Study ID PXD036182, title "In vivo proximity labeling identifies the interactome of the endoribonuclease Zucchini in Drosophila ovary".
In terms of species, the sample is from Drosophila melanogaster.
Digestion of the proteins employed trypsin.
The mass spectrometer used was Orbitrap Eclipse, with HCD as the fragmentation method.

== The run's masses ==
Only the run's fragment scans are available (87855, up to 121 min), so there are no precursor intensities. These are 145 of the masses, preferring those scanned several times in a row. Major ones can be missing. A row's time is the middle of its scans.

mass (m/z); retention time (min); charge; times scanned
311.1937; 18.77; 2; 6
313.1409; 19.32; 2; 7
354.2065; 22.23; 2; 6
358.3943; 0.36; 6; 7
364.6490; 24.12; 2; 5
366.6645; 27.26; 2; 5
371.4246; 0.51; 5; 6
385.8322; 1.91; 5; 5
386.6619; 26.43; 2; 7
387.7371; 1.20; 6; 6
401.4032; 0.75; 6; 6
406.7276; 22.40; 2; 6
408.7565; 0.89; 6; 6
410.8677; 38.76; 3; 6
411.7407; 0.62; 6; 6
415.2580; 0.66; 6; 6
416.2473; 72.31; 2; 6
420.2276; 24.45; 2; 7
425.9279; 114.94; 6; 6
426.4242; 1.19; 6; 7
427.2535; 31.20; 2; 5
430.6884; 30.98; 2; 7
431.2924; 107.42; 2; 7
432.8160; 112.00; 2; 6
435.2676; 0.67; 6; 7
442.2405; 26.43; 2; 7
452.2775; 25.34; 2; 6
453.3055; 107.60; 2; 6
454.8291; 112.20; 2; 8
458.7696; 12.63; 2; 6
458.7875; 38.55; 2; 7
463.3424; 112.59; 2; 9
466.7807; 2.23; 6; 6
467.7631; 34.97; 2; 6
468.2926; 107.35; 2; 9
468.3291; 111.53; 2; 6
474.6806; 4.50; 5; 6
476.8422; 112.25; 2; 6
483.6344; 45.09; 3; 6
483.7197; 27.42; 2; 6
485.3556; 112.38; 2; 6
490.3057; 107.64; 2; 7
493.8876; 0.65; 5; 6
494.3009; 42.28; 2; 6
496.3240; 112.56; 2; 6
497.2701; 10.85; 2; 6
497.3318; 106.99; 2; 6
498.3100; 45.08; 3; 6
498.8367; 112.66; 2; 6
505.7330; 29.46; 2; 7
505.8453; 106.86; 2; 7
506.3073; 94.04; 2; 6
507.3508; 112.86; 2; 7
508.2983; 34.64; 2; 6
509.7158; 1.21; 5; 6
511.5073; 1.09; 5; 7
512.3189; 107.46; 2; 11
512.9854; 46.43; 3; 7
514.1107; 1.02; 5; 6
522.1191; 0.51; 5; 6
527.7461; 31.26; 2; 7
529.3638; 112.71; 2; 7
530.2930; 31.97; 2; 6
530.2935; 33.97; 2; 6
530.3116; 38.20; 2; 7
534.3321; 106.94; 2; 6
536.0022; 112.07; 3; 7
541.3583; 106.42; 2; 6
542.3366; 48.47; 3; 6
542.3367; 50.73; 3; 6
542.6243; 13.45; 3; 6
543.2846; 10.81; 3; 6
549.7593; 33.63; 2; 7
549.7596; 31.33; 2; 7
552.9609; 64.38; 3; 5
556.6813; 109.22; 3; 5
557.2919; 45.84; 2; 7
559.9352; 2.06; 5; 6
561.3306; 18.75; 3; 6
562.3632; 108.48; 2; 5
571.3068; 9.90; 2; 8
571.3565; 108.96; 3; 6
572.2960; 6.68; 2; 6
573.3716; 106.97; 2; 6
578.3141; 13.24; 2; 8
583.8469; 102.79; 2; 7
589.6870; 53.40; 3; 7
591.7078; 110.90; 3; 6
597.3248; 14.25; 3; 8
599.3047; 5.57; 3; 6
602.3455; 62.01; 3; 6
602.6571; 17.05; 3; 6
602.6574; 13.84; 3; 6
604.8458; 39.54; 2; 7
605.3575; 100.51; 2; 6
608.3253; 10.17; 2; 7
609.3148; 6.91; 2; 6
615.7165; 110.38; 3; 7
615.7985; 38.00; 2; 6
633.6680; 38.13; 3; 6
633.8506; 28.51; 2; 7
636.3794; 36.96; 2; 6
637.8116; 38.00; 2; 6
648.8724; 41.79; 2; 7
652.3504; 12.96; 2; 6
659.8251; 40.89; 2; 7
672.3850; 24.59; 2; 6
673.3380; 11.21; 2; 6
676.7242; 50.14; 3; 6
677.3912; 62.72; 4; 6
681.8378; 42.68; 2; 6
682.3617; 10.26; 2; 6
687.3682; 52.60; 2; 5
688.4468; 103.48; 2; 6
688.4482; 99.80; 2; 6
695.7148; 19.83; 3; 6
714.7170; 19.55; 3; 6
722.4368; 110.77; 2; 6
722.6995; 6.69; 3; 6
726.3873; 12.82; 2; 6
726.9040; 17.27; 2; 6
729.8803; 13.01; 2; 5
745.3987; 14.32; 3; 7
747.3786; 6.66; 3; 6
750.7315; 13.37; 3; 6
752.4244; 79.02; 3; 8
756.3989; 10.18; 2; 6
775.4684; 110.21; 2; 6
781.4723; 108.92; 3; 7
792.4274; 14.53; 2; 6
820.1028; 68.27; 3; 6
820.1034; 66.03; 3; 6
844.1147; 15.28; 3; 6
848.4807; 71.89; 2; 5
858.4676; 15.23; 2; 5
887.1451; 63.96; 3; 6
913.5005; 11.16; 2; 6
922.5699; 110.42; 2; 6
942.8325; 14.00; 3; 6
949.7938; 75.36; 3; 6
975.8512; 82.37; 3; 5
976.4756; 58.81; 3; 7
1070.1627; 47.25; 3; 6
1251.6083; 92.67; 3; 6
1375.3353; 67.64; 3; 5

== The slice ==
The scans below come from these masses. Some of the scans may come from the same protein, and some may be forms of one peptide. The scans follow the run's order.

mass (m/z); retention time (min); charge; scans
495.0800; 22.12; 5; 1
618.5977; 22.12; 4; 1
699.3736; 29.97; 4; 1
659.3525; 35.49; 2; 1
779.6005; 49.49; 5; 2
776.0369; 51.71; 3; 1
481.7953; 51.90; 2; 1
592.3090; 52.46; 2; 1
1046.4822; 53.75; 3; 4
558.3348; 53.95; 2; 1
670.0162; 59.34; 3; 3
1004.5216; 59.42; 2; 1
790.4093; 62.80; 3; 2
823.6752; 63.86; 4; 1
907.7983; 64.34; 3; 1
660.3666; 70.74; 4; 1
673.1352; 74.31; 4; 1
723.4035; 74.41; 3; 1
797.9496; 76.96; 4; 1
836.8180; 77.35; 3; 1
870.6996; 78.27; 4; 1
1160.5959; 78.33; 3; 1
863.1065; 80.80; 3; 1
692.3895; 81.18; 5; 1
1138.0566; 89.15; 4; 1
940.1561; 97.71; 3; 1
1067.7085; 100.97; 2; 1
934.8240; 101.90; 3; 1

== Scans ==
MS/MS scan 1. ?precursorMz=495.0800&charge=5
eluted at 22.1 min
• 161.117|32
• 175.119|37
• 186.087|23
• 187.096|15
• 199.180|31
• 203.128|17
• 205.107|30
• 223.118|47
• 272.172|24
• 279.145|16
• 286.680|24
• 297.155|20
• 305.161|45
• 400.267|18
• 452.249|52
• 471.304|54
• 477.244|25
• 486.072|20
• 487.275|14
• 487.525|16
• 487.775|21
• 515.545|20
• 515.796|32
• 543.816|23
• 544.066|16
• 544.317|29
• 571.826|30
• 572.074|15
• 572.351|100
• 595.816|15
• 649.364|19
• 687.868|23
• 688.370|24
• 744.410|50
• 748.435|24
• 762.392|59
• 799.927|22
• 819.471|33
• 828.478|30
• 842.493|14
Assignments:
- 175.119: y1 +R
- 272.172: y2 +P
- 400.267: y3 +K
- 471.304: y4 +A
- 572.351: y5 +T
- 286.680: y5(2+)
- 649.364: y17(3+)
Plausible peptides:
1) GGGQIIPTTRRC[Carbamidomethyl]LYAAAITAKPR: 90%

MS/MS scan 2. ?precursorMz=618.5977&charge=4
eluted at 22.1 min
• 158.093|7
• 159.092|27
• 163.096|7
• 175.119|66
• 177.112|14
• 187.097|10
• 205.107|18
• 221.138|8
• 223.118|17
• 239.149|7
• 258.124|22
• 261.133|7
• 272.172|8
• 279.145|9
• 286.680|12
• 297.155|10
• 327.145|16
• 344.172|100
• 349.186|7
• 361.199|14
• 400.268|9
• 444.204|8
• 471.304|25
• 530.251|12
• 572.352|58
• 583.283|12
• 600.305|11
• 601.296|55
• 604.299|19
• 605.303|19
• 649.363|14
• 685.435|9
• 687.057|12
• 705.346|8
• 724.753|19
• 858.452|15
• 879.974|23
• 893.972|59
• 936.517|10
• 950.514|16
Same neutral mass as scan 1, at another charge and at about the same time. The peaks in common include scan 1's y1, y2, y3, y4, y5, y5(2+) and y17(3+).
Assignments:
- 175.119: y1 +R
- 272.172: y2 +P
- 400.268: y3 +K
- 471.304: y4 +A
- 572.352: y5 +T
- 286.680: y5(2+)
- 685.435: y6 +I
- 649.363: y17(3+)
- 687.057: y18(3+) +I
- 724.753: y19(3+) +I
- 858.452: b16(2+)
- 893.972: b17(2+) +A
- 950.514: b18(2+) +I
- 158.093: y1-17
Plausible peptides:
1) GGGQIIPTTRRC[Carbamidomethyl]LYAAAITAKPR: 90%

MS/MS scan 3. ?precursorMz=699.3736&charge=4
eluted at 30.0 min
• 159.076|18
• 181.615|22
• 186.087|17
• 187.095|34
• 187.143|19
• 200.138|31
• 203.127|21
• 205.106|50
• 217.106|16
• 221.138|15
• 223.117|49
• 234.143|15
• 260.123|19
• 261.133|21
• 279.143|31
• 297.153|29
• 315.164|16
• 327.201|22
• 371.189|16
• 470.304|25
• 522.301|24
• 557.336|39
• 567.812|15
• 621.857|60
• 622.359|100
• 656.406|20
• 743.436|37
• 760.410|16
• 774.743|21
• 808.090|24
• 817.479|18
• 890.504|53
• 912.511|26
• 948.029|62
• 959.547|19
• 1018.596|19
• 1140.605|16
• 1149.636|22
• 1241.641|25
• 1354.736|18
Assignments:
- 470.304: y4
- 557.336: y5 +S
- 656.406: y6 +V
- 743.436: y7 +S
- 890.504: y8 +F
- 1018.596: y9 +K
- 1149.636: y10 +M
- 159.076: b2 +TG
- 260.123: b3 +T
- 315.164: internal KDA
- 371.189: internal SVSP
Plausible peptides:
1) TGTITTFKDAHNMKVMKFSVSPVVR: 90%

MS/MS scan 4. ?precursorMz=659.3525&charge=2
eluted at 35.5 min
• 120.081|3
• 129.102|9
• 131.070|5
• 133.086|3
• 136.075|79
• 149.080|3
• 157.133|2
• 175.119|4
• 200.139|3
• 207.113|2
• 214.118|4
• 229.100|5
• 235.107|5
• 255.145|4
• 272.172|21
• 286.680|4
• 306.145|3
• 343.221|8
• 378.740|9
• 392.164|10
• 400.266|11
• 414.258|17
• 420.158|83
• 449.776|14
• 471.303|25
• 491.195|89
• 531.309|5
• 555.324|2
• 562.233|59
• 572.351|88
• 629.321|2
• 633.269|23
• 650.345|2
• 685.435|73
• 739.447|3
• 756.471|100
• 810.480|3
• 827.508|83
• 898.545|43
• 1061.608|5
Against scan 2, this peptide measures about 1153.67 Da lighter. Recurring here: that scan's y1, y2, y3, y4, y5 and y6.
Assignments:
- 175.119: y1 +R
- 272.172: y2 +P
- 400.266: y3 +K
- 471.303: y4 +A
- 572.351: y5 +T
- 685.435: y6 +I
- 343.221: y6(2+)
- 756.471: y7 +A
- 378.740: y7(2+)
- 827.508: y8 +A
- 414.258: y8(2+)
- 898.545: y9 +A
- 449.776: y9(2+)
- 1061.608: y10 +Y
- 531.309: y10(2+)
- 420.158: b3 +C[Pyro-carbamidomethyl]LY
- 491.195: b4 +A
- 562.233: b5 +A
- 633.269: b6 +A
- 255.145: y2-17
- 555.324: y5-17
- 739.447: y7-17
- 810.480: y8-17
- 229.100: a2
- 392.164: a3
- 650.345: precursor-18(2+)
- 200.139: internal AK
- 207.113: internal YA-28
- 214.118: internal AAA
- 235.107: internal YA
- 306.145: internal YAA
- 136.075: imm. Y
Plausible peptides:
1) C[Pyro-carbamidomethyl]LYAAAITAKPR: 75%

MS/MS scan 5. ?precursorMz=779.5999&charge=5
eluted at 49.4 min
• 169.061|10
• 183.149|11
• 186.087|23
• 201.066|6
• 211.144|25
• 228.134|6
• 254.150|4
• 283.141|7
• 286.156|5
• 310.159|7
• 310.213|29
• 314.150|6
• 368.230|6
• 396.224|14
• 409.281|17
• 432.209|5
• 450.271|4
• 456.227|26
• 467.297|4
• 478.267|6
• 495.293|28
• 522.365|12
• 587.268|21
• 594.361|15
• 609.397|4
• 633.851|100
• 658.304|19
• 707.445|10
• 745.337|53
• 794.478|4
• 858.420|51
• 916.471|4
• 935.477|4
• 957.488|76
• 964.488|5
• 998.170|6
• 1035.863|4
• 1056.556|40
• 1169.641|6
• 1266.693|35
Assignments:
- 587.268: y5
- 858.420: y8 +TIG
- 228.134: b2 +NL
- 658.304: b6
- 456.227: y9-18(2+)
Plausible peptides:
1) NLQNSTVFPENREIVTVSPPNLITEDGATIGESHSK: 60%

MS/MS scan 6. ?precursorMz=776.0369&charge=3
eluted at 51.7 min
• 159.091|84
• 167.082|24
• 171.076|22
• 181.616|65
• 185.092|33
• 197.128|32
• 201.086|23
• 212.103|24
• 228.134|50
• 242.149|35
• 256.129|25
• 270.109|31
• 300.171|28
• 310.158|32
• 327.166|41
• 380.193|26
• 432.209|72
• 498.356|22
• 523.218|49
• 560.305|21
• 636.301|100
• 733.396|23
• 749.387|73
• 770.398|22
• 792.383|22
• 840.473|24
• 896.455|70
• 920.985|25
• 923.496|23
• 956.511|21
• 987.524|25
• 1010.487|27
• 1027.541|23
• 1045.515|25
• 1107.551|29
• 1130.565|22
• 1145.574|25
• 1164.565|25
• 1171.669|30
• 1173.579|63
Assignments:
- 523.218: y4
- 636.301: y5 +L
- 749.387: y6 +I
- 896.455: y7 +F
- 1010.487: y8 +N
- 1107.551: y9 +P
- 1164.565: y10 +G
- 792.383: b6
- 256.129: internal TGP
- 270.109: internal GPD
- 159.091: imm. W
Plausible peptides:
1) KIWC[Carbamidomethyl]FGPDGTGPNFILDC[Carbamidomethyl]TK: 90%

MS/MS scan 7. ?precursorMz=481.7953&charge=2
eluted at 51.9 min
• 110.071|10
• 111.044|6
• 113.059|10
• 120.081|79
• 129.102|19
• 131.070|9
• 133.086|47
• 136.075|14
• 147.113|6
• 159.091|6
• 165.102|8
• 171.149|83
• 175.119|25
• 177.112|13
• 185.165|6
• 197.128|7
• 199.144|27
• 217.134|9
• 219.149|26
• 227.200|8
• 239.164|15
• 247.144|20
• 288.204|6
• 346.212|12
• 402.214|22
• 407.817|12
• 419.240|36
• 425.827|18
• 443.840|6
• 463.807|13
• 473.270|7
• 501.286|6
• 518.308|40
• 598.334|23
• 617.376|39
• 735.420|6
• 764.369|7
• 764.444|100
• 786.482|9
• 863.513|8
Assignments:
- 175.119: y1 +R
- 419.240: y3 +PF
- 518.308: y4 +V
- 617.376: y5 +V
- 764.444: y6 +F
- 863.513: y7 +V
- 199.144: b2 +VV
- 346.212: b3 +F
- 402.214: y3-17
- 501.286: y4-17
- 171.149: a2
- 197.128: internal VP
- 219.149: internal VF-28
- 247.144: internal VF
- 120.081: imm. F
Plausible peptides:
1) VVFVVPFR: 99%

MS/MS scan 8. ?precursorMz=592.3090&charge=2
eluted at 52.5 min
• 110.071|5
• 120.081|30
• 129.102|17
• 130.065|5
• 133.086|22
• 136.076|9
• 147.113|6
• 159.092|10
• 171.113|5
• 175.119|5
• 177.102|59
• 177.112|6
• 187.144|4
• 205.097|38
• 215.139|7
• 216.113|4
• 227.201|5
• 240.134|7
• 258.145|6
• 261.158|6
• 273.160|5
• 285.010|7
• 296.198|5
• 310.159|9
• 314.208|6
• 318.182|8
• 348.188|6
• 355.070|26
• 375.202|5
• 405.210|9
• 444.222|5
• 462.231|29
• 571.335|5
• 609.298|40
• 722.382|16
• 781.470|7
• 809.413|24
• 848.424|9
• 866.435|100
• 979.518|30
Assignments:
- 147.113: y1 +K
- 261.158: y2 +N
- 348.188: y3 +S
- 405.210: y4 +G
- 609.298: y6 +FG
- 809.413: y8 +SL
- 866.435: y9 +G
- 979.518: y10 +L
- 205.097: b2 +GF
- 318.182: b3 +L
- 375.202: b4 +G
- 462.231: b5 +S
- 722.382: b7 +LF
- 129.102: y1-18
- 848.424: y9-18
- 444.222: b5-18
- 177.102: a2
- 171.113: internal LG
- 240.134: internal LGS-18
- 258.145: internal LGS
- 120.081: imm. F
Plausible peptides:
1) GFLGSLFGGSNK: 99%

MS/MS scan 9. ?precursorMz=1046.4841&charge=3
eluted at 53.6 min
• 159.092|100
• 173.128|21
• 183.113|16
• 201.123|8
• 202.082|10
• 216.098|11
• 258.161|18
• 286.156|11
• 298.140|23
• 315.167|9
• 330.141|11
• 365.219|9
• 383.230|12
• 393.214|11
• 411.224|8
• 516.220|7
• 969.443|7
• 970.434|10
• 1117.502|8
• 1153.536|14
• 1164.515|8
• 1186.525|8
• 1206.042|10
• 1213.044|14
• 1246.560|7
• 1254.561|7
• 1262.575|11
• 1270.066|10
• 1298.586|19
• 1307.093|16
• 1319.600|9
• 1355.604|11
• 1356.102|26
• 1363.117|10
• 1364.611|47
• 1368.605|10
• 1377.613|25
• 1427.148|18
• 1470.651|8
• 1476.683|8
Assignments:
- 1254.561: y22(2+)
- 201.123: b2 +SI
- 1164.515: b21(2+)
- 1117.502: y20-17(2+)
- 183.113: b2-18
- 1213.044: b22-17(2+)
- 173.128: a2
Plausible peptides:
1) SIQHYEQAADYFKGEESVSSANKC[Carbamidomethyl]M[Oxidation]LK picked at isotope +1: 45%

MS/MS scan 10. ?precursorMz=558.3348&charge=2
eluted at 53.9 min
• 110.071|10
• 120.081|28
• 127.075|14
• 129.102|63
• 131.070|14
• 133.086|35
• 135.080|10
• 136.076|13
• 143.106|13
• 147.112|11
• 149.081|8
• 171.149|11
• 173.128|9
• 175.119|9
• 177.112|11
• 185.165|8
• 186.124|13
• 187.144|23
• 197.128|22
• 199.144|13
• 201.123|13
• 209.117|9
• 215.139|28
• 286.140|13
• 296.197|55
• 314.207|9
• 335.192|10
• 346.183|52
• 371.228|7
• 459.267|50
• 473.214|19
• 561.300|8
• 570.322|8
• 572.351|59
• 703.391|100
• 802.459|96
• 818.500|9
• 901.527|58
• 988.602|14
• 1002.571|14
Assignments:
- 175.119: y1 +R
- 346.183: y4 +GGG
- 459.267: y5 +L
- 572.351: y6 +L
- 703.391: y7 +M
- 802.459: y8 +V
- 901.527: y9 +V
- 1002.571: y10 +T
- 215.139: b2 +LT
- 314.207: b3 +V
- 197.128: b2-18
- 296.197: b3-18
- 187.144: a2
- 171.149: internal VV-28
- 173.128: internal TV-28
- 199.144: internal VV
- 201.123: internal TV
Plausible peptides:
1) LTVVMLLGGGR: 99%

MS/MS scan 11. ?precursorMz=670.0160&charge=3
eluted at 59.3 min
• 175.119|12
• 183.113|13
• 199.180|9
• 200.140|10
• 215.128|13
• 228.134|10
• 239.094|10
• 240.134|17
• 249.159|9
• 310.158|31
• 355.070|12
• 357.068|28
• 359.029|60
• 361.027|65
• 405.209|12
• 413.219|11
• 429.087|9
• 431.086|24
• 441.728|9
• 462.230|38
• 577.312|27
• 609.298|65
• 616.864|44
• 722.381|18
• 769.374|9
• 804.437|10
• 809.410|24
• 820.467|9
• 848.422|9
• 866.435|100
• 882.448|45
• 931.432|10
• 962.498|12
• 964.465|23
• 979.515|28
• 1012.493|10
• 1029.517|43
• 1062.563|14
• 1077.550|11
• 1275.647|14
Compared with scan 8, the neutral mass is about 824.42 Da heavier. Shared peaks include that scan's y4, y6, y8, y9 and y10. Moved by the same mass: scan 8's b2 to 1029.517 (b7 here).
Assignments:
- 405.209: y4
- 462.230: y5 +G
- 609.298: y6 +F
- 722.381: y7 +L
- 809.410: y8 +S
- 866.435: y9 +G
- 979.515: y10 +L
- 413.219: b5(2+)
- 882.448: b6 +G
- 441.728: b6(2+)
- 1029.517: b7 +F
- 848.422: y9-18
- 962.498: y10-17
- 1012.493: b7-17
Plausible peptides:
1) LTQQK[Biotin]GFLGSLFGGSNK: 80%

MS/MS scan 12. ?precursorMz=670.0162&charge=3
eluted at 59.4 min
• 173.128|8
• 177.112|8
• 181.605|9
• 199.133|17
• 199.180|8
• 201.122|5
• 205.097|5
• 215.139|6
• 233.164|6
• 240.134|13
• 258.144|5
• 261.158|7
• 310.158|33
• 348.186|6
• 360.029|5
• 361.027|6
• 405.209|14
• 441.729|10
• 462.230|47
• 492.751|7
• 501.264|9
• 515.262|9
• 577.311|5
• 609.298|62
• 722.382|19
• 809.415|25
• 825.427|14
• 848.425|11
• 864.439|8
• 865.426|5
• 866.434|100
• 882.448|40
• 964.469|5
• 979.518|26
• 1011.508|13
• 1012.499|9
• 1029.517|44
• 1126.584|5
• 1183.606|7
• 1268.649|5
Relative to scan 8, the neutral mass is about 824.42 Da heavier. Shared peaks include scan 8's y2, y3, y4, y6, y8, y9 and y10. Shifted by that mass: scan 8's b2 to 1029.517 (b7 here).
Assignments:
- 261.158: y2 +NK
- 348.186: y3 +S
- 405.209: y4 +G
- 462.230: y5 +G
- 609.298: y6 +F
- 722.382: y7 +L
- 809.415: y8 +S
- 866.434: y9 +G
- 979.518: y10 +L
- 1126.584: y11 +F
- 1183.606: y12 +G
- 215.139: b2 +LT
- 825.427: b5 +QQK[Biotin]
- 882.448: b6 +G
- 441.729: b6(2+)
- 1029.517: b7 +F
- 515.262: b7(2+)
- 848.425: y9-18
- 864.439: b6-18
- 865.426: b6-17
- 1011.508: b7-18
- 1012.499: b7-17
- 1268.649: b10-18
- 173.128: internal SL-28
- 201.122: internal SL
- 205.097: internal GF
- 240.134: internal LGS-18
- 258.144: internal LGS
Plausible peptides:
1) LTQQK[Biotin]GFLGSLFGGSNK: 85%

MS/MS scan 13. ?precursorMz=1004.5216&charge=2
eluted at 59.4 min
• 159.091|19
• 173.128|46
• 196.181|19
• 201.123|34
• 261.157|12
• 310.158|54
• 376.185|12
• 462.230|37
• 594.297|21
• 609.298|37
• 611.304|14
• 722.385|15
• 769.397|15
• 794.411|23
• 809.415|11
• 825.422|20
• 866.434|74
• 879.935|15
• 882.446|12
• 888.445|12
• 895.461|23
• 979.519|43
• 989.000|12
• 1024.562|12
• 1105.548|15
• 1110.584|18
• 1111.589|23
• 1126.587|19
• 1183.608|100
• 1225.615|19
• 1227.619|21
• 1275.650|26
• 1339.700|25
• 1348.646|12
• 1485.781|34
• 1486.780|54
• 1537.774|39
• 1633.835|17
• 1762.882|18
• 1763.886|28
The same neutral mass as scan 12, in a different charge state and at about the same time. Shared peaks include that scan's y5, y6, y7, y8, y9, y10, y11 and y12.
Assignments:
- 261.157: y2 +NK
- 462.230: y5 +GGS
- 609.298: y6 +F
- 722.385: y7 +L
- 809.415: y8 +S
- 866.434: y9 +G
- 979.519: y10 +L
- 1126.587: y11 +F
- 1183.608: y12 +G
- 1537.774: y13 +K[Biotin]
- 769.397: y13(2+)
- 825.422: b5
- 882.446: b6 +G
- 888.445: y15-18(2+)
- 173.128: internal SL-28
- 201.123: internal SL
Plausible peptides:
1) LTQQK[Biotin]GFLGSLFGGSNK: 90%

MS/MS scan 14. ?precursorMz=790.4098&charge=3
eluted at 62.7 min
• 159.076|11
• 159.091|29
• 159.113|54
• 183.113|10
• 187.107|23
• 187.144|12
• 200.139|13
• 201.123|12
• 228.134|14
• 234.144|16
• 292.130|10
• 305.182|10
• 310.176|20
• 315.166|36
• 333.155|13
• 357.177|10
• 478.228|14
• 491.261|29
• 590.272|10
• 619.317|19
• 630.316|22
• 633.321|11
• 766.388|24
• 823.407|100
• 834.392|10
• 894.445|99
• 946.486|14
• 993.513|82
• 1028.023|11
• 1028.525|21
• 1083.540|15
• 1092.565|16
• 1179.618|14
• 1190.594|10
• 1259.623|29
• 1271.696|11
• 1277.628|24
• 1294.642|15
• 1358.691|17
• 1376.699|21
Assignments:
- 234.144: y2 +SK
- 305.182: y3 +A
- 491.261: y4 +W
- 619.317: y5 +Q
- 766.388: y6 +F
- 823.407: y7 +G
- 894.445: y8 +A
- 993.513: y9 +V
- 1092.565: y10 +V
- 1179.618: y11 +S
- 1294.642: y12 +D
- 946.486: y17(2+)
- 1028.023: y18(2+) +Y
- 187.107: b2 +SV
- 315.166: b3 +Q
- 478.228: b4 +Y
- 834.392: b7 +LNE
- 1190.594: b10 +IKD
- 1277.628: b11 +S
- 1376.699: b12 +V
- 1083.540: y19-17(2+)
- 1259.623: b11-18
- 630.316: b11-18(2+)
- 1358.691: b12-18
- 159.113: a2
- 159.076: internal AS
- 200.139: internal VQ-28
- 228.134: internal VQ
- 292.130: internal QY
- 333.155: internal GFQ
- 357.177: internal LNE
- 159.091: imm. W
- 1028.525: y18(2+) iso1
Plausible peptides:
1) SVQYLNEIKDSVVAGFQWASK: 99%

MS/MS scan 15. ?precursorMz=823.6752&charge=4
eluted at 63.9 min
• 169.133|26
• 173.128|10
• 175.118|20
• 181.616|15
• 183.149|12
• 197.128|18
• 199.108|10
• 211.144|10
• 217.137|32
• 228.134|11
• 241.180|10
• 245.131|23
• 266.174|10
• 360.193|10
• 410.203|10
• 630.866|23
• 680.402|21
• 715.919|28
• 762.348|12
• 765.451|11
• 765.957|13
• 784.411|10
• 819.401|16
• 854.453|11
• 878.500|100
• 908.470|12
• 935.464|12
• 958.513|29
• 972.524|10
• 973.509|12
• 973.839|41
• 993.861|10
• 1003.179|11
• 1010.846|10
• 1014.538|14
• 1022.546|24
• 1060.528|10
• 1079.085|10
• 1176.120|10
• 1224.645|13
Assignments:
- 175.118: y1 +R
- 630.866: y11(2+)
- 680.402: y12(2+) +V
- 715.919: y13(2+) +A
- 765.451: y14(2+) +V
- 878.500: y16(2+) +PE
- 958.513: y17(2+) +C[Carbamidomethyl]
- 1022.546: y18(2+) +Q
- 1079.085: y19(2+) +I
- 973.509: y25(3+)
- 245.131: b2 +LM
- 217.137: a2
- 169.133: internal PV-28
- 197.128: internal PV
- 228.134: internal LN
- 360.193: internal PVY
- 762.348: internal PVYLC[Carbamidomethyl]E
- 765.957: y14(2+) iso1
- 973.839: y25(3+) iso1
Plausible peptides:
1) LMEPVYLC[Carbamidomethyl]EIQC[Carbamidomethyl]PEVAVGGIYGVLNRRR: 90%

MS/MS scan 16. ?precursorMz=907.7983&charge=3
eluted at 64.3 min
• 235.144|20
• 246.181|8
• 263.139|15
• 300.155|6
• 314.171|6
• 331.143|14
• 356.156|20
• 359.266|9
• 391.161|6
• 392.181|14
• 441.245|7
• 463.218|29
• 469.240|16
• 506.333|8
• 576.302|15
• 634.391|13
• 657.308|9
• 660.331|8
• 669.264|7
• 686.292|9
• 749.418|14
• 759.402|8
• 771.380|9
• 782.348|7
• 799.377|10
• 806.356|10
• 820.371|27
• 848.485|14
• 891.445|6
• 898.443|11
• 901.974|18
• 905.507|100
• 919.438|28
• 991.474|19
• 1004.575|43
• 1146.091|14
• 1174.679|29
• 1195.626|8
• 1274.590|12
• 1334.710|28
Assignments:
- 246.181: y2 +VK
- 359.266: y3 +L
- 506.333: y4 +F
- 634.391: y5 +Q
- 749.418: y6 +D
- 848.485: y7 +V
- 905.507: y8 +G
- 1004.575: y9 +V
- 1174.679: y11 +GL
- 1334.710: y12 +C[Carbamidomethyl]
- 901.974: y17(2+)
- 263.139: b2 +YV
- 392.181: b3 +E
- 463.218: b4 +A
- 576.302: b5 +I
- 820.371: b7 +ED
- 919.438: b8 +V
- 1274.590: b12
- 235.144: a2
- 891.445: a8
- 300.155: internal VEA
- 314.171: internal EAI
- 331.143: internal IC[Carbamidomethyl]G
- 356.156: internal PSGN
- 391.161: internal DQF
- 469.240: internal PSGNI
Plausible peptides:
1) YVEAIEDVPSGNIC[Carbamidomethyl]GLVGVDQFLVK: 99%

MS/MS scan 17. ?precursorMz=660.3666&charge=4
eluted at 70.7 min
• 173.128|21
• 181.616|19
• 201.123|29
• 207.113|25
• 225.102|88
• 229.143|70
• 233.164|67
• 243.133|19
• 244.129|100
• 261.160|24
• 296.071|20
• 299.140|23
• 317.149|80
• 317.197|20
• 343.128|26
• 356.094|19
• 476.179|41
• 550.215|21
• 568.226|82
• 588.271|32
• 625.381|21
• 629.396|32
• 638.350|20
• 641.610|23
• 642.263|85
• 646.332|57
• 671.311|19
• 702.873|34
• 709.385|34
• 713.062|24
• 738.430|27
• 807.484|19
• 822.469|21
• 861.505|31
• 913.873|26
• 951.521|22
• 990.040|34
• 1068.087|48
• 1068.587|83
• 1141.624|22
Assignments:
- 638.350: y5
- 709.385: y6 +A
- 822.469: y7 +L
- 951.521: y8 +E
- 646.332: b11(2+)
- 702.873: b12(2+) +I
- 229.143: y4-18(2+)
Plausible peptides:
1) RLPHTNVMVENIVAIELAYINTK: 90%

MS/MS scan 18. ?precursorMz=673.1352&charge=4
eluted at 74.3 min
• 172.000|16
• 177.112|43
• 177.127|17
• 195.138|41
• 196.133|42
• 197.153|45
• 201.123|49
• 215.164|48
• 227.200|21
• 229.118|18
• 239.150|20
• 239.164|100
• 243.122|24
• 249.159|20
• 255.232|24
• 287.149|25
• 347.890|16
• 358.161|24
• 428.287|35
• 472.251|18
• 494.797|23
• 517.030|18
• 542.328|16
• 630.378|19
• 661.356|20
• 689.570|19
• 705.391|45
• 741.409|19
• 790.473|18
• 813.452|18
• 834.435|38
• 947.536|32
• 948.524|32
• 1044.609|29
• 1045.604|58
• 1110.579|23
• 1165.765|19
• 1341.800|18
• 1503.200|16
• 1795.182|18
Assignments:
- 428.287: y4
- 542.328: y5 +N
- 705.391: y6 +Y
- 834.435: y7 +E
- 1110.579: y9 +YL
- 229.118: b2 +DI
- 358.161: b3 +E
- 790.473: b14(2+)
- 201.123: a2
Plausible peptides:
1) DIELLKVNKALQTIYLEYNPLAK: 90%

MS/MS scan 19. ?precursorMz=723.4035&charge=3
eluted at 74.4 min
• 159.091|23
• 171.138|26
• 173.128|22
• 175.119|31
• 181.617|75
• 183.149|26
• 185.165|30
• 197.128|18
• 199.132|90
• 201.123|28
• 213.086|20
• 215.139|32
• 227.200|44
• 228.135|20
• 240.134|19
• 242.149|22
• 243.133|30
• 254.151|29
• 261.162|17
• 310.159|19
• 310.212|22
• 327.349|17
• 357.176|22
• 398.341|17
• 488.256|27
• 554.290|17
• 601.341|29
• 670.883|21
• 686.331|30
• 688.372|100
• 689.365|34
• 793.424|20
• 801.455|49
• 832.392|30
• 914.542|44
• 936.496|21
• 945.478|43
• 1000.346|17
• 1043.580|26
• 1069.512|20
Assignments:
- 175.119: y1 +R
- 488.256: y4 +QAN
- 601.341: y5 +L
- 688.372: y6 +S
- 801.455: y7 +L
- 914.542: y8 +I
- 1043.580: y9 +E
- 243.133: b2 +IE
- 357.176: b3 +N
- 686.331: b6 +LDT
- 215.139: a2
Plausible peptides:
1) IENLDTLVNLEILSLQANR: 99%

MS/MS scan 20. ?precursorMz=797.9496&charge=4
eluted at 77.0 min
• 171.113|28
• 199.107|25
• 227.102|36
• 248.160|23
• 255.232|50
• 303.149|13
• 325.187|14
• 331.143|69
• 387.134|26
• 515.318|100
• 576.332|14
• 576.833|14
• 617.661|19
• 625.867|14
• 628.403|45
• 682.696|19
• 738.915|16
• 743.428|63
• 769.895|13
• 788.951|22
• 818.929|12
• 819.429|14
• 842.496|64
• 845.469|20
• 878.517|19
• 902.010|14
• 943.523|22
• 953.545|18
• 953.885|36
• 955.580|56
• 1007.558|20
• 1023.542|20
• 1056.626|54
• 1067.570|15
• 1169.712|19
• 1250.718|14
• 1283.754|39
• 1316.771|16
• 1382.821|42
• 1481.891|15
Assignments:
- 248.160: y2 +TK
- 515.318: y5 +PGI
- 628.403: y6 +L
- 743.428: y7 +D
- 842.496: y8 +V
- 955.580: y9 +L
- 1056.626: y10 +T
- 1169.712: y11 +L
- 1283.754: y12 +N
- 1382.821: y13 +V
- 1481.891: y14 +V
- 1316.771: y24(2+)
- 953.545: y26(3+) +PE
- 171.113: b2 +GI
- 331.143: b3 +C[Carbamidomethyl]
- 943.523: b26(3+)
- 303.149: a3
- 199.107: internal PE-28
- 227.102: internal PE
- 325.187: internal PIN
- 387.134: internal C[Carbamidomethyl]PE
- 953.885: y26(3+) iso1
Plausible peptides:
1) GIC[Carbamidomethyl]PEPINLKIFSTHVVNLTLVDLPGITK: 99%

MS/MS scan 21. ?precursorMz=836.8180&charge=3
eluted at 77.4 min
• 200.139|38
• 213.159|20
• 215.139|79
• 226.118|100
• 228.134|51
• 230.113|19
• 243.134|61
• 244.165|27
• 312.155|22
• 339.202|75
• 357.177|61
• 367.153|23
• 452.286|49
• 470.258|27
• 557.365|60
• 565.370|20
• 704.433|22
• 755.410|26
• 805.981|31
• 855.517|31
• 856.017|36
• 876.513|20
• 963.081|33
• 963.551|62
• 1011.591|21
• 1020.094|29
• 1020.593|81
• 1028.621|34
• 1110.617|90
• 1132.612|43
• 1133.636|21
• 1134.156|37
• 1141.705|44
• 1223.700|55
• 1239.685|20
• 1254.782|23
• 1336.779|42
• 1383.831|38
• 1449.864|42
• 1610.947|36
Compared with scan 19, the neutral mass is about 340.24 Da heavier. Recurring here: scan 19's b2 and b3. Shifted by that mass: scan 19's y6 to 1028.621 (y9 here), y7 to 1141.705 (y10 here), y8 to 1254.782 (y11 here), y9 to 1383.831 (y12 here).
Assignments:
- 1028.621: y9
- 1141.705: y10 +L
- 1254.782: y11 +I
- 1383.831: y12 +E
- 1610.947: y14 +NL
- 805.981: y14(2+)
- 855.517: y15(2+) +V
- 1020.094: y18(2+) +DTL
- 243.134: b2 +IE
- 357.177: b3 +N
- 470.258: b4 +L
- 1011.591: y9-17
- 215.139: a2
- 856.017: y15(2+) iso1
Plausible peptides:
1) IENLDTLVNLEILSLQANRIVK: 90%

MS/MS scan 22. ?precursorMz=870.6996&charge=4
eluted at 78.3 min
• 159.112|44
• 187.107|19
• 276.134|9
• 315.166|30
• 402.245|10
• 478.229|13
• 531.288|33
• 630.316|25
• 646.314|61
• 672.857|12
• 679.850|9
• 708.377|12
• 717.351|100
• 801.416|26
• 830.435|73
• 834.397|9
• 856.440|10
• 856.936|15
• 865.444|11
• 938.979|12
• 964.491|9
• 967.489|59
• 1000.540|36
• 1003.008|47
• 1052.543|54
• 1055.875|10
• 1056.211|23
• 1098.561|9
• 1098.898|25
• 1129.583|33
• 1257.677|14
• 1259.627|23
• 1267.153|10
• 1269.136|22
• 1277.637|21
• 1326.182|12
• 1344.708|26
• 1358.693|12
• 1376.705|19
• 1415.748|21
Relative to scan 14, the neutral mass is about 1110.56 Da heavier. Shared peaks include scan 14's b2, b3, b4, b7, b11 and b12. Moved by the same mass: that scan's y2 to 1344.708 (y12 here), y3 to 1415.748 (y13 here).
Assignments:
- 402.245: y3 +NLR
- 531.288: y4 +E
- 646.314: y5 +D
- 717.351: y6 +A
- 830.435: y7 +L
- 1000.540: y9 +GI
- 1129.583: y10 +E
- 1257.677: y11 +K
- 1344.708: y12 +S
- 672.857: y12(2+)
- 1415.748: y13 +A
- 708.377: y13(2+)
- 801.416: y14(2+) +W
- 865.444: y15(2+) +Q
- 938.979: y16(2+) +F
- 967.489: y17(2+) +G
- 1003.008: y18(2+) +A
- 1052.543: y19(2+) +V
- 1267.153: y23(2+)
- 1055.875: y28(3+)
- 1098.561: y29(3+) +Q
- 187.107: b2 +SV
- 315.166: b3 +Q
- 478.229: b4 +Y
- 834.397: b7 +LNE
- 1277.637: b11
- 1376.705: b12 +V
- 1269.136: b23(2+)
- 856.440: y15-18(2+)
- 856.936: y15-17(2+)
- 1259.627: b11-18
- 630.316: b11-18(2+)
- 1358.693: b12-18
- 679.850: b12-18(2+)
- 159.112: a2
- 276.134: internal FQ
- 1056.211: y28(3+) iso1
- 1098.898: y29(3+) iso1
Plausible peptides:
1) SVQYLNEIKDSVVAGFQWASKEGILADENLR: 99%

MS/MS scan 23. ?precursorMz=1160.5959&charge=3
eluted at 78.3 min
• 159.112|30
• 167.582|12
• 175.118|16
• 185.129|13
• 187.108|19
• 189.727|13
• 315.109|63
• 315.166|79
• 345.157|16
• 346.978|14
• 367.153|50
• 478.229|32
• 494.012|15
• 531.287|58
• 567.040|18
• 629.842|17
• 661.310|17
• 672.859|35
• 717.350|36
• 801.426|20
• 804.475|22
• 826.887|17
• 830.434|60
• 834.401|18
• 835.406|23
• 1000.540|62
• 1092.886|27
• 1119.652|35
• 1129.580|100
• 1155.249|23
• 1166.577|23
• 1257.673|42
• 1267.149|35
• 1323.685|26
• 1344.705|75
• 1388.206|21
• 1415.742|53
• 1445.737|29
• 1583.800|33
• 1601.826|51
The same neutral mass as scan 22, at another charge and at about the same time. Recurring here: that scan's y7, y9, y10, y11, y12, y12(2+), y13 and y23(2+).
Assignments:
- 175.118: y1 +R
- 531.287: y4 +ENL
- 717.350: y6 +AD
- 830.434: y7 +L
- 1000.540: y9 +GI
- 1129.580: y10 +E
- 1257.673: y11 +K
- 1344.705: y12 +S
- 672.859: y12(2+)
- 1415.742: y13 +A
- 1601.826: y14 +W
- 1267.149: y23(2+)
- 1323.685: y24(2+) +I
- 1388.206: y25(2+) +E
- 187.108: b2 +SV
- 315.166: b3 +Q
- 478.229: b4 +Y
- 834.401: b7 +LNE
- 1583.800: y14-18
- 159.112: a2
- 185.129: internal LA
- 345.157: internal WAS
Plausible peptides:
1) SVQYLNEIKDSVVAGFQWASKEGILADENLR: 99%

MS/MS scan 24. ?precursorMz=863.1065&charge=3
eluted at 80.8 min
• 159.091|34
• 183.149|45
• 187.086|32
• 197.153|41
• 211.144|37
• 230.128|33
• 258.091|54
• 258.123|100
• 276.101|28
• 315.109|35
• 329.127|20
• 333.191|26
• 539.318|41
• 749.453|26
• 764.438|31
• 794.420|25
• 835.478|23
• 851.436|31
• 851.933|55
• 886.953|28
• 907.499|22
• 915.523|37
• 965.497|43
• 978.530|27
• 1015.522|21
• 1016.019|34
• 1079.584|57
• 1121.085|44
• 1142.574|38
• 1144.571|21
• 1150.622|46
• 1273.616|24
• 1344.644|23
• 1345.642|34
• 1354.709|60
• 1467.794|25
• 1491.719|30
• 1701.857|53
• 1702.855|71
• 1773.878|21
Assignments:
- 764.438: y7
- 835.478: y8 +A
- 1142.574: y10 +C[Carbamidomethyl]F
- 1273.616: y11 +M
- 1344.644: y12 +A
- 1491.719: y13 +F
- 1701.857: y15 +PI
- 851.436: y15(2+)
- 886.953: y16(2+) +A
- 1015.522: y19(2+) +TGV
- 276.101: b3 +GMS
- 258.091: b3-18
- 329.127: b4-18
- 539.318: internal PLTGVA
- 851.933: y15(2+) iso1
- 1016.019: y19(2+) iso1
- 1345.642: y12 iso1
- 1702.855: y15 iso1
Plausible peptides:
1) GMSAPLTGVAPIFAMC[Carbamidomethyl]FAGYALGKR picked at isotope +1: 90%

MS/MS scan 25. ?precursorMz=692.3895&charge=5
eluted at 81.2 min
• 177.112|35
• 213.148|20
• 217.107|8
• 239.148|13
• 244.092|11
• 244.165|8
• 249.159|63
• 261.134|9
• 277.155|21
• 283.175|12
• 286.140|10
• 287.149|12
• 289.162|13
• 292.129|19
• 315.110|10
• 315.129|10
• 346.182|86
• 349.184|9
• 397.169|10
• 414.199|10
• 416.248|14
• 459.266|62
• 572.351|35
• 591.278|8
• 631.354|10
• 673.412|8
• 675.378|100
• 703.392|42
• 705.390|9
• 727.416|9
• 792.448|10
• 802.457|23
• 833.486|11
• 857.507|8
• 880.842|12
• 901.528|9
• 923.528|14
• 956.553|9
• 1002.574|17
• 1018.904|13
Relative to scan 10, this peptide measures about 2342.26 Da heavier. Shared peaks include scan 10's y4, y5, y6, y7, y8, y9 and y10.
Assignments:
- 289.162: y3 +GGR
- 346.182: y4 +G
- 459.266: y5 +L
- 572.351: y6 +L
- 703.392: y7 +M
- 802.457: y8 +V
- 901.528: y9 +V
- 1002.574: y10 +T
- 833.486: y24(3+)
- 880.842: y26(3+) +AA
- 923.528: y27(3+) +Q
- 956.553: y28(3+) +V
- 277.155: b2 +LY
- 591.278: b5 +QDA
- 249.159: a2
- 244.092: internal QD
- 286.140: internal DAV
- 292.129: internal YQ
- 315.129: internal QDA
- 414.199: internal QDAV
Plausible peptides:
1) LYQDAVQAALLDRVSAAEAKTKLTVVMLLGGGR: 90%

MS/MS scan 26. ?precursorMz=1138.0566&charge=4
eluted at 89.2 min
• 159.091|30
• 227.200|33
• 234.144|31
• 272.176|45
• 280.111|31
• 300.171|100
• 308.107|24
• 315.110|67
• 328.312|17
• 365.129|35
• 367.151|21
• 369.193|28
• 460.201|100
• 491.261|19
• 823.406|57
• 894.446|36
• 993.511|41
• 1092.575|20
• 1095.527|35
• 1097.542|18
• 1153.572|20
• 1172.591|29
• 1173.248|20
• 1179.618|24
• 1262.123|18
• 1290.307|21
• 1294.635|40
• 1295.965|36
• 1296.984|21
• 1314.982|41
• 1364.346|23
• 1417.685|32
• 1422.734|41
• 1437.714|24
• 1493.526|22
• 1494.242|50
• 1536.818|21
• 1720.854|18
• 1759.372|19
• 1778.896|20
Assignments:
- 234.144: y2 +SK
- 491.261: y4 +WA
- 823.406: y7 +GFQ
- 894.446: y8 +A
- 993.511: y9 +V
- 1092.575: y10 +V
- 1179.618: y11 +S
- 1294.635: y12 +D
- 1422.734: y13 +K
- 1778.896: y16 +NEI
- 300.171: b2 +IW
- 460.201: b3 +C[Carbamidomethyl]
- 1720.854: y30-17(2+)
- 272.176: a2
- 280.111: internal C[Carbamidomethyl]F-28
- 308.107: internal C[Carbamidomethyl]F
- 365.129: internal C[Carbamidomethyl]FG
- 159.091: imm. W
Plausible peptides:
1) IWC[Carbamidomethyl]FGPDGTGPNFILDC[Carbamidomethyl]TKSVQYLNEIKDSVVAGFQWASK picked at isotope +1: 85%

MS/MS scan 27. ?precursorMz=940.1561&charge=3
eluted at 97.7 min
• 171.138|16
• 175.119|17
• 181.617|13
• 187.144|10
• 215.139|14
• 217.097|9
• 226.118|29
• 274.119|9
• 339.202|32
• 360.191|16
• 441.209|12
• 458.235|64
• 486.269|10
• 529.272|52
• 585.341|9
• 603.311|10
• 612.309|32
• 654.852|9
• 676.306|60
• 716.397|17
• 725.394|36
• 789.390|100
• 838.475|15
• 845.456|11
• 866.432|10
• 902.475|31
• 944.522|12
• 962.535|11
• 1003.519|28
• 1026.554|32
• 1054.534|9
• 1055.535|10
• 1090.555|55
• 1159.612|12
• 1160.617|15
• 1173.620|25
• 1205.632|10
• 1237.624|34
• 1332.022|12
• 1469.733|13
Assignments:
- 175.119: y1 +R
- 458.235: y4 +PGE
- 529.272: y5 +A
- 676.306: y6 +M[Oxidation]
- 789.390: y7 +I
- 902.475: y8 +L
- 1003.519: y9 +T
- 1090.555: y10 +S
- 1237.624: y11 +F
- 215.139: b2 +LT
- 603.311: b5 +YPQ
- 716.397: b6 +I
- 962.535: b8 +FV
- 441.209: y4-17
- 612.309: y6-64
- 725.394: y7-64
- 838.475: y8-64
- 1026.554: y10-64
- 1173.620: y11-64
- 360.191: b3-18
- 845.456: b7-18
- 944.522: b8-18
- 1159.612: b11-18
- 187.144: a2
- 226.118: internal PQ
- 339.202: internal PQI
- 486.269: internal PQIF
- 585.341: internal PQIFV
- 1160.617: b11-18 iso1
Plausible peptides:
1) LTYPQIFVAGSFSGLFSTLIM[Oxidation]APGER: 99%

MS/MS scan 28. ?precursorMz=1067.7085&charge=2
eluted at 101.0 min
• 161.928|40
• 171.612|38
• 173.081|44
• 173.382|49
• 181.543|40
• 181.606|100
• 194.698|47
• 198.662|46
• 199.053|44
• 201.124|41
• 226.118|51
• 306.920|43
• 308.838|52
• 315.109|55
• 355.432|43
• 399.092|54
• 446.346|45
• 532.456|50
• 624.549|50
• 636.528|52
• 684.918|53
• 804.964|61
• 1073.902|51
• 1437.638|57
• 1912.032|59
Assignments: none
Plausible peptides: unidentified

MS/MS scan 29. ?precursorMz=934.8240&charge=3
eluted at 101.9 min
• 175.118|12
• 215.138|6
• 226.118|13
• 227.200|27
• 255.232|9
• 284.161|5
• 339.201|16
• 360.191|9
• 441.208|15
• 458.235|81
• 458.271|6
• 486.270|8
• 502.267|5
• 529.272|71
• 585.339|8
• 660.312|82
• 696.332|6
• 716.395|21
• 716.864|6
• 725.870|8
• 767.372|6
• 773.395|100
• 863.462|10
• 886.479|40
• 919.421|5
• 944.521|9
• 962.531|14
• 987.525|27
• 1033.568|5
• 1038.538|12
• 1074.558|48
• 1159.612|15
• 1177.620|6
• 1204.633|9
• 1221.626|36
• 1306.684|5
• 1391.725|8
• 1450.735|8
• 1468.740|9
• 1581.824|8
Relative to scan 27, this peptide measures about 16.00 Da lighter. The peaks in common include scan 27's b2, b6, b8, y1, y4 and y5. Moved by the same mass: that scan's y6 to 660.312, y7 to 773.395, y8 to 886.479, y9 to 987.525, y10 to 1074.558.
Assignments:
- 175.118: y1 +R
- 458.235: y4 +PGE
- 529.272: y5 +A
- 660.312: y6 +M
- 773.395: y7 +I
- 886.479: y8 +L
- 987.525: y9 +T
- 1074.558: y10 +S
- 1221.626: y11 +F
- 1391.725: y13 +GL
- 215.138: b2 +LT
- 716.395: b6
- 863.462: b7 +F
- 962.531: b8 +V
- 1033.568: b9 +A
- 1177.620: b11 +GS
- 1468.740: b14 +FSG
- 1581.824: b15 +L
- 441.208: y4-17
- 360.191: b3-18
- 944.521: b8-18
- 1159.612: b11-18
- 1306.684: b12-18
- 1450.735: b14-18
- 226.118: internal PQ
- 339.201: internal PQI
- 486.270: internal PQIF
- 502.267: internal YPQI
- 585.339: internal PQIFV
Plausible peptides:
1) LTYPQIFVAGSFSGLFSTLIMAPGER: 99%

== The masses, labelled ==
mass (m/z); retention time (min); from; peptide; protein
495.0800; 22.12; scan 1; GGGQIIPTTRRC[Carbamidomethyl]LYAAAITAKPR; eEF2
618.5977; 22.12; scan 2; GGGQIIPTTRRC[Carbamidomethyl]LYAAAITAKPR; eEF2
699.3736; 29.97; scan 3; TGTITTFKDAHNMKVMKFSVSPVVR; eEF2
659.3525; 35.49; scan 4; C[Pyro-carbamidomethyl]LYAAAITAKPR (uncertain); eEF2, if the peptide is right
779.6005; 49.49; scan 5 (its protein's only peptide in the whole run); NLQNSTVFPENREIVTVSPPNLITEDGATIGESHSK (uncertain); FI16627p1 (H0RNM6), if the peptide is right (rests on one peptide)
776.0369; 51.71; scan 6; KIWC[Carbamidomethyl]FGPDGTGPNFILDC[Carbamidomethyl]TK; eEF2
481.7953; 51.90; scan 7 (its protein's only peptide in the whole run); VVFVVPFR; LD24119p (A9UNG3) (rests on one peptide)
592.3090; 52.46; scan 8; GFLGSLFGGSNK; alphaSnap
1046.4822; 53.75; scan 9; SIQHYEQAADYFKGEESVSSANKC[Carbamidomethyl]M[Oxidation]LK picked at isotope +1 (only a guess); alphaSnap, if the peptide is right
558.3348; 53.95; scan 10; LTVVMLLGGGR; csul
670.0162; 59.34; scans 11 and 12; LTQQK[Biotin]GFLGSLFGGSNK; alphaSnap
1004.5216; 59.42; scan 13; LTQQK[Biotin]GFLGSLFGGSNK; alphaSnap
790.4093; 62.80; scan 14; SVQYLNEIKDSVVAGFQWASK; eEF2
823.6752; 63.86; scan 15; LMEPVYLC[Carbamidomethyl]EIQC[Carbamidomethyl]PEVAVGGIYGVLNRRR; eEF2
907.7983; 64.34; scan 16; YVEAIEDVPSGNIC[Carbamidomethyl]GLVGVDQFLVK; eEF2
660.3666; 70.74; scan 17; RLPHTNVMVENIVAIELAYINTK; Drp1
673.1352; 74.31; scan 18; DIELLKVNKALQTIYLEYNPLAK; sds22
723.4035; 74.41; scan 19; IENLDTLVNLEILSLQANR; sds22
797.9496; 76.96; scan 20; GIC[Carbamidomethyl]PEPINLKIFSTHVVNLTLVDLPGITK; Drp1
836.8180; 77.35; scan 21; IENLDTLVNLEILSLQANRIVK; sds22
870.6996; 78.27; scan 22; SVQYLNEIKDSVVAGFQWASKEGILADENLR; eEF2
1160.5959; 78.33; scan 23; SVQYLNEIKDSVVAGFQWASKEGILADENLR; eEF2
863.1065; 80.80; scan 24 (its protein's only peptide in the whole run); GMSAPLTGVAPIFAMC[Carbamidomethyl]FAGYALGKR picked at isotope +1; colt (rests on one peptide)
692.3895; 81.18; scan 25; LYQDAVQAALLDRVSAAEAKTKLTVVMLLGGGR; csul
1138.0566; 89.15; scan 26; IWC[Carbamidomethyl]FGPDGTGPNFILDC[Carbamidomethyl]TKSVQYLNEIKDSVVAGFQWASK picked at isotope +1; eEF2
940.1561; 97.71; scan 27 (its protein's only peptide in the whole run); LTYPQIFVAGSFSGLFSTLIM[Oxidation]APGER; colt (rests on one peptide)
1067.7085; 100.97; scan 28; unlabelled; -
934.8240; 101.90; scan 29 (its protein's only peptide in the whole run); LTYPQIFVAGSFSGLFSTLIMAPGER; colt (rests on one peptide)

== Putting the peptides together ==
- Scans 1, 2, 3, 6, 14, 15, 16, 22, 23 and 26: 8 peptides of Eukaryotic translation elongation factor 2 (eEF2, P13060). These scans cover residues 443-492, 634-684 and 703-753 of its 844 residues. Scan 4 may belong here too.
- Scans 8, 12 and 13: 2 peptides of Alpha-soluble NSF attachment protein (alphaSnap, Q23983). These scans cover residues 19-35 of its 292 residues. Scans 9 and 11 may belong here too.
- Scans 10 and 25: 2 peptides of Protein arginine N-methyltransferase 5 (csul, Q9U6Y9). These scans cover residues 312-344 of its 610 residues.
- Scans 17 and 20: 2 peptides of dynamin GTPase (Drp1, Q8IHG0). These scans cover residues 123-151 and 474-496 of its 735 residues.
- Scans 18, 19 and 21: 3 peptides of Dynein axonemal assembly factor 1 homolog (sds22, Q9U3W5). These scans cover residues 186-207 and 276-298 of its 326 residues.
- Scans 24, 27 and 29: 2 peptides of Congested-like trachea protein (colt, Q9VQG4). These scans cover residues 79-103 and 113-138 of its 306 residues.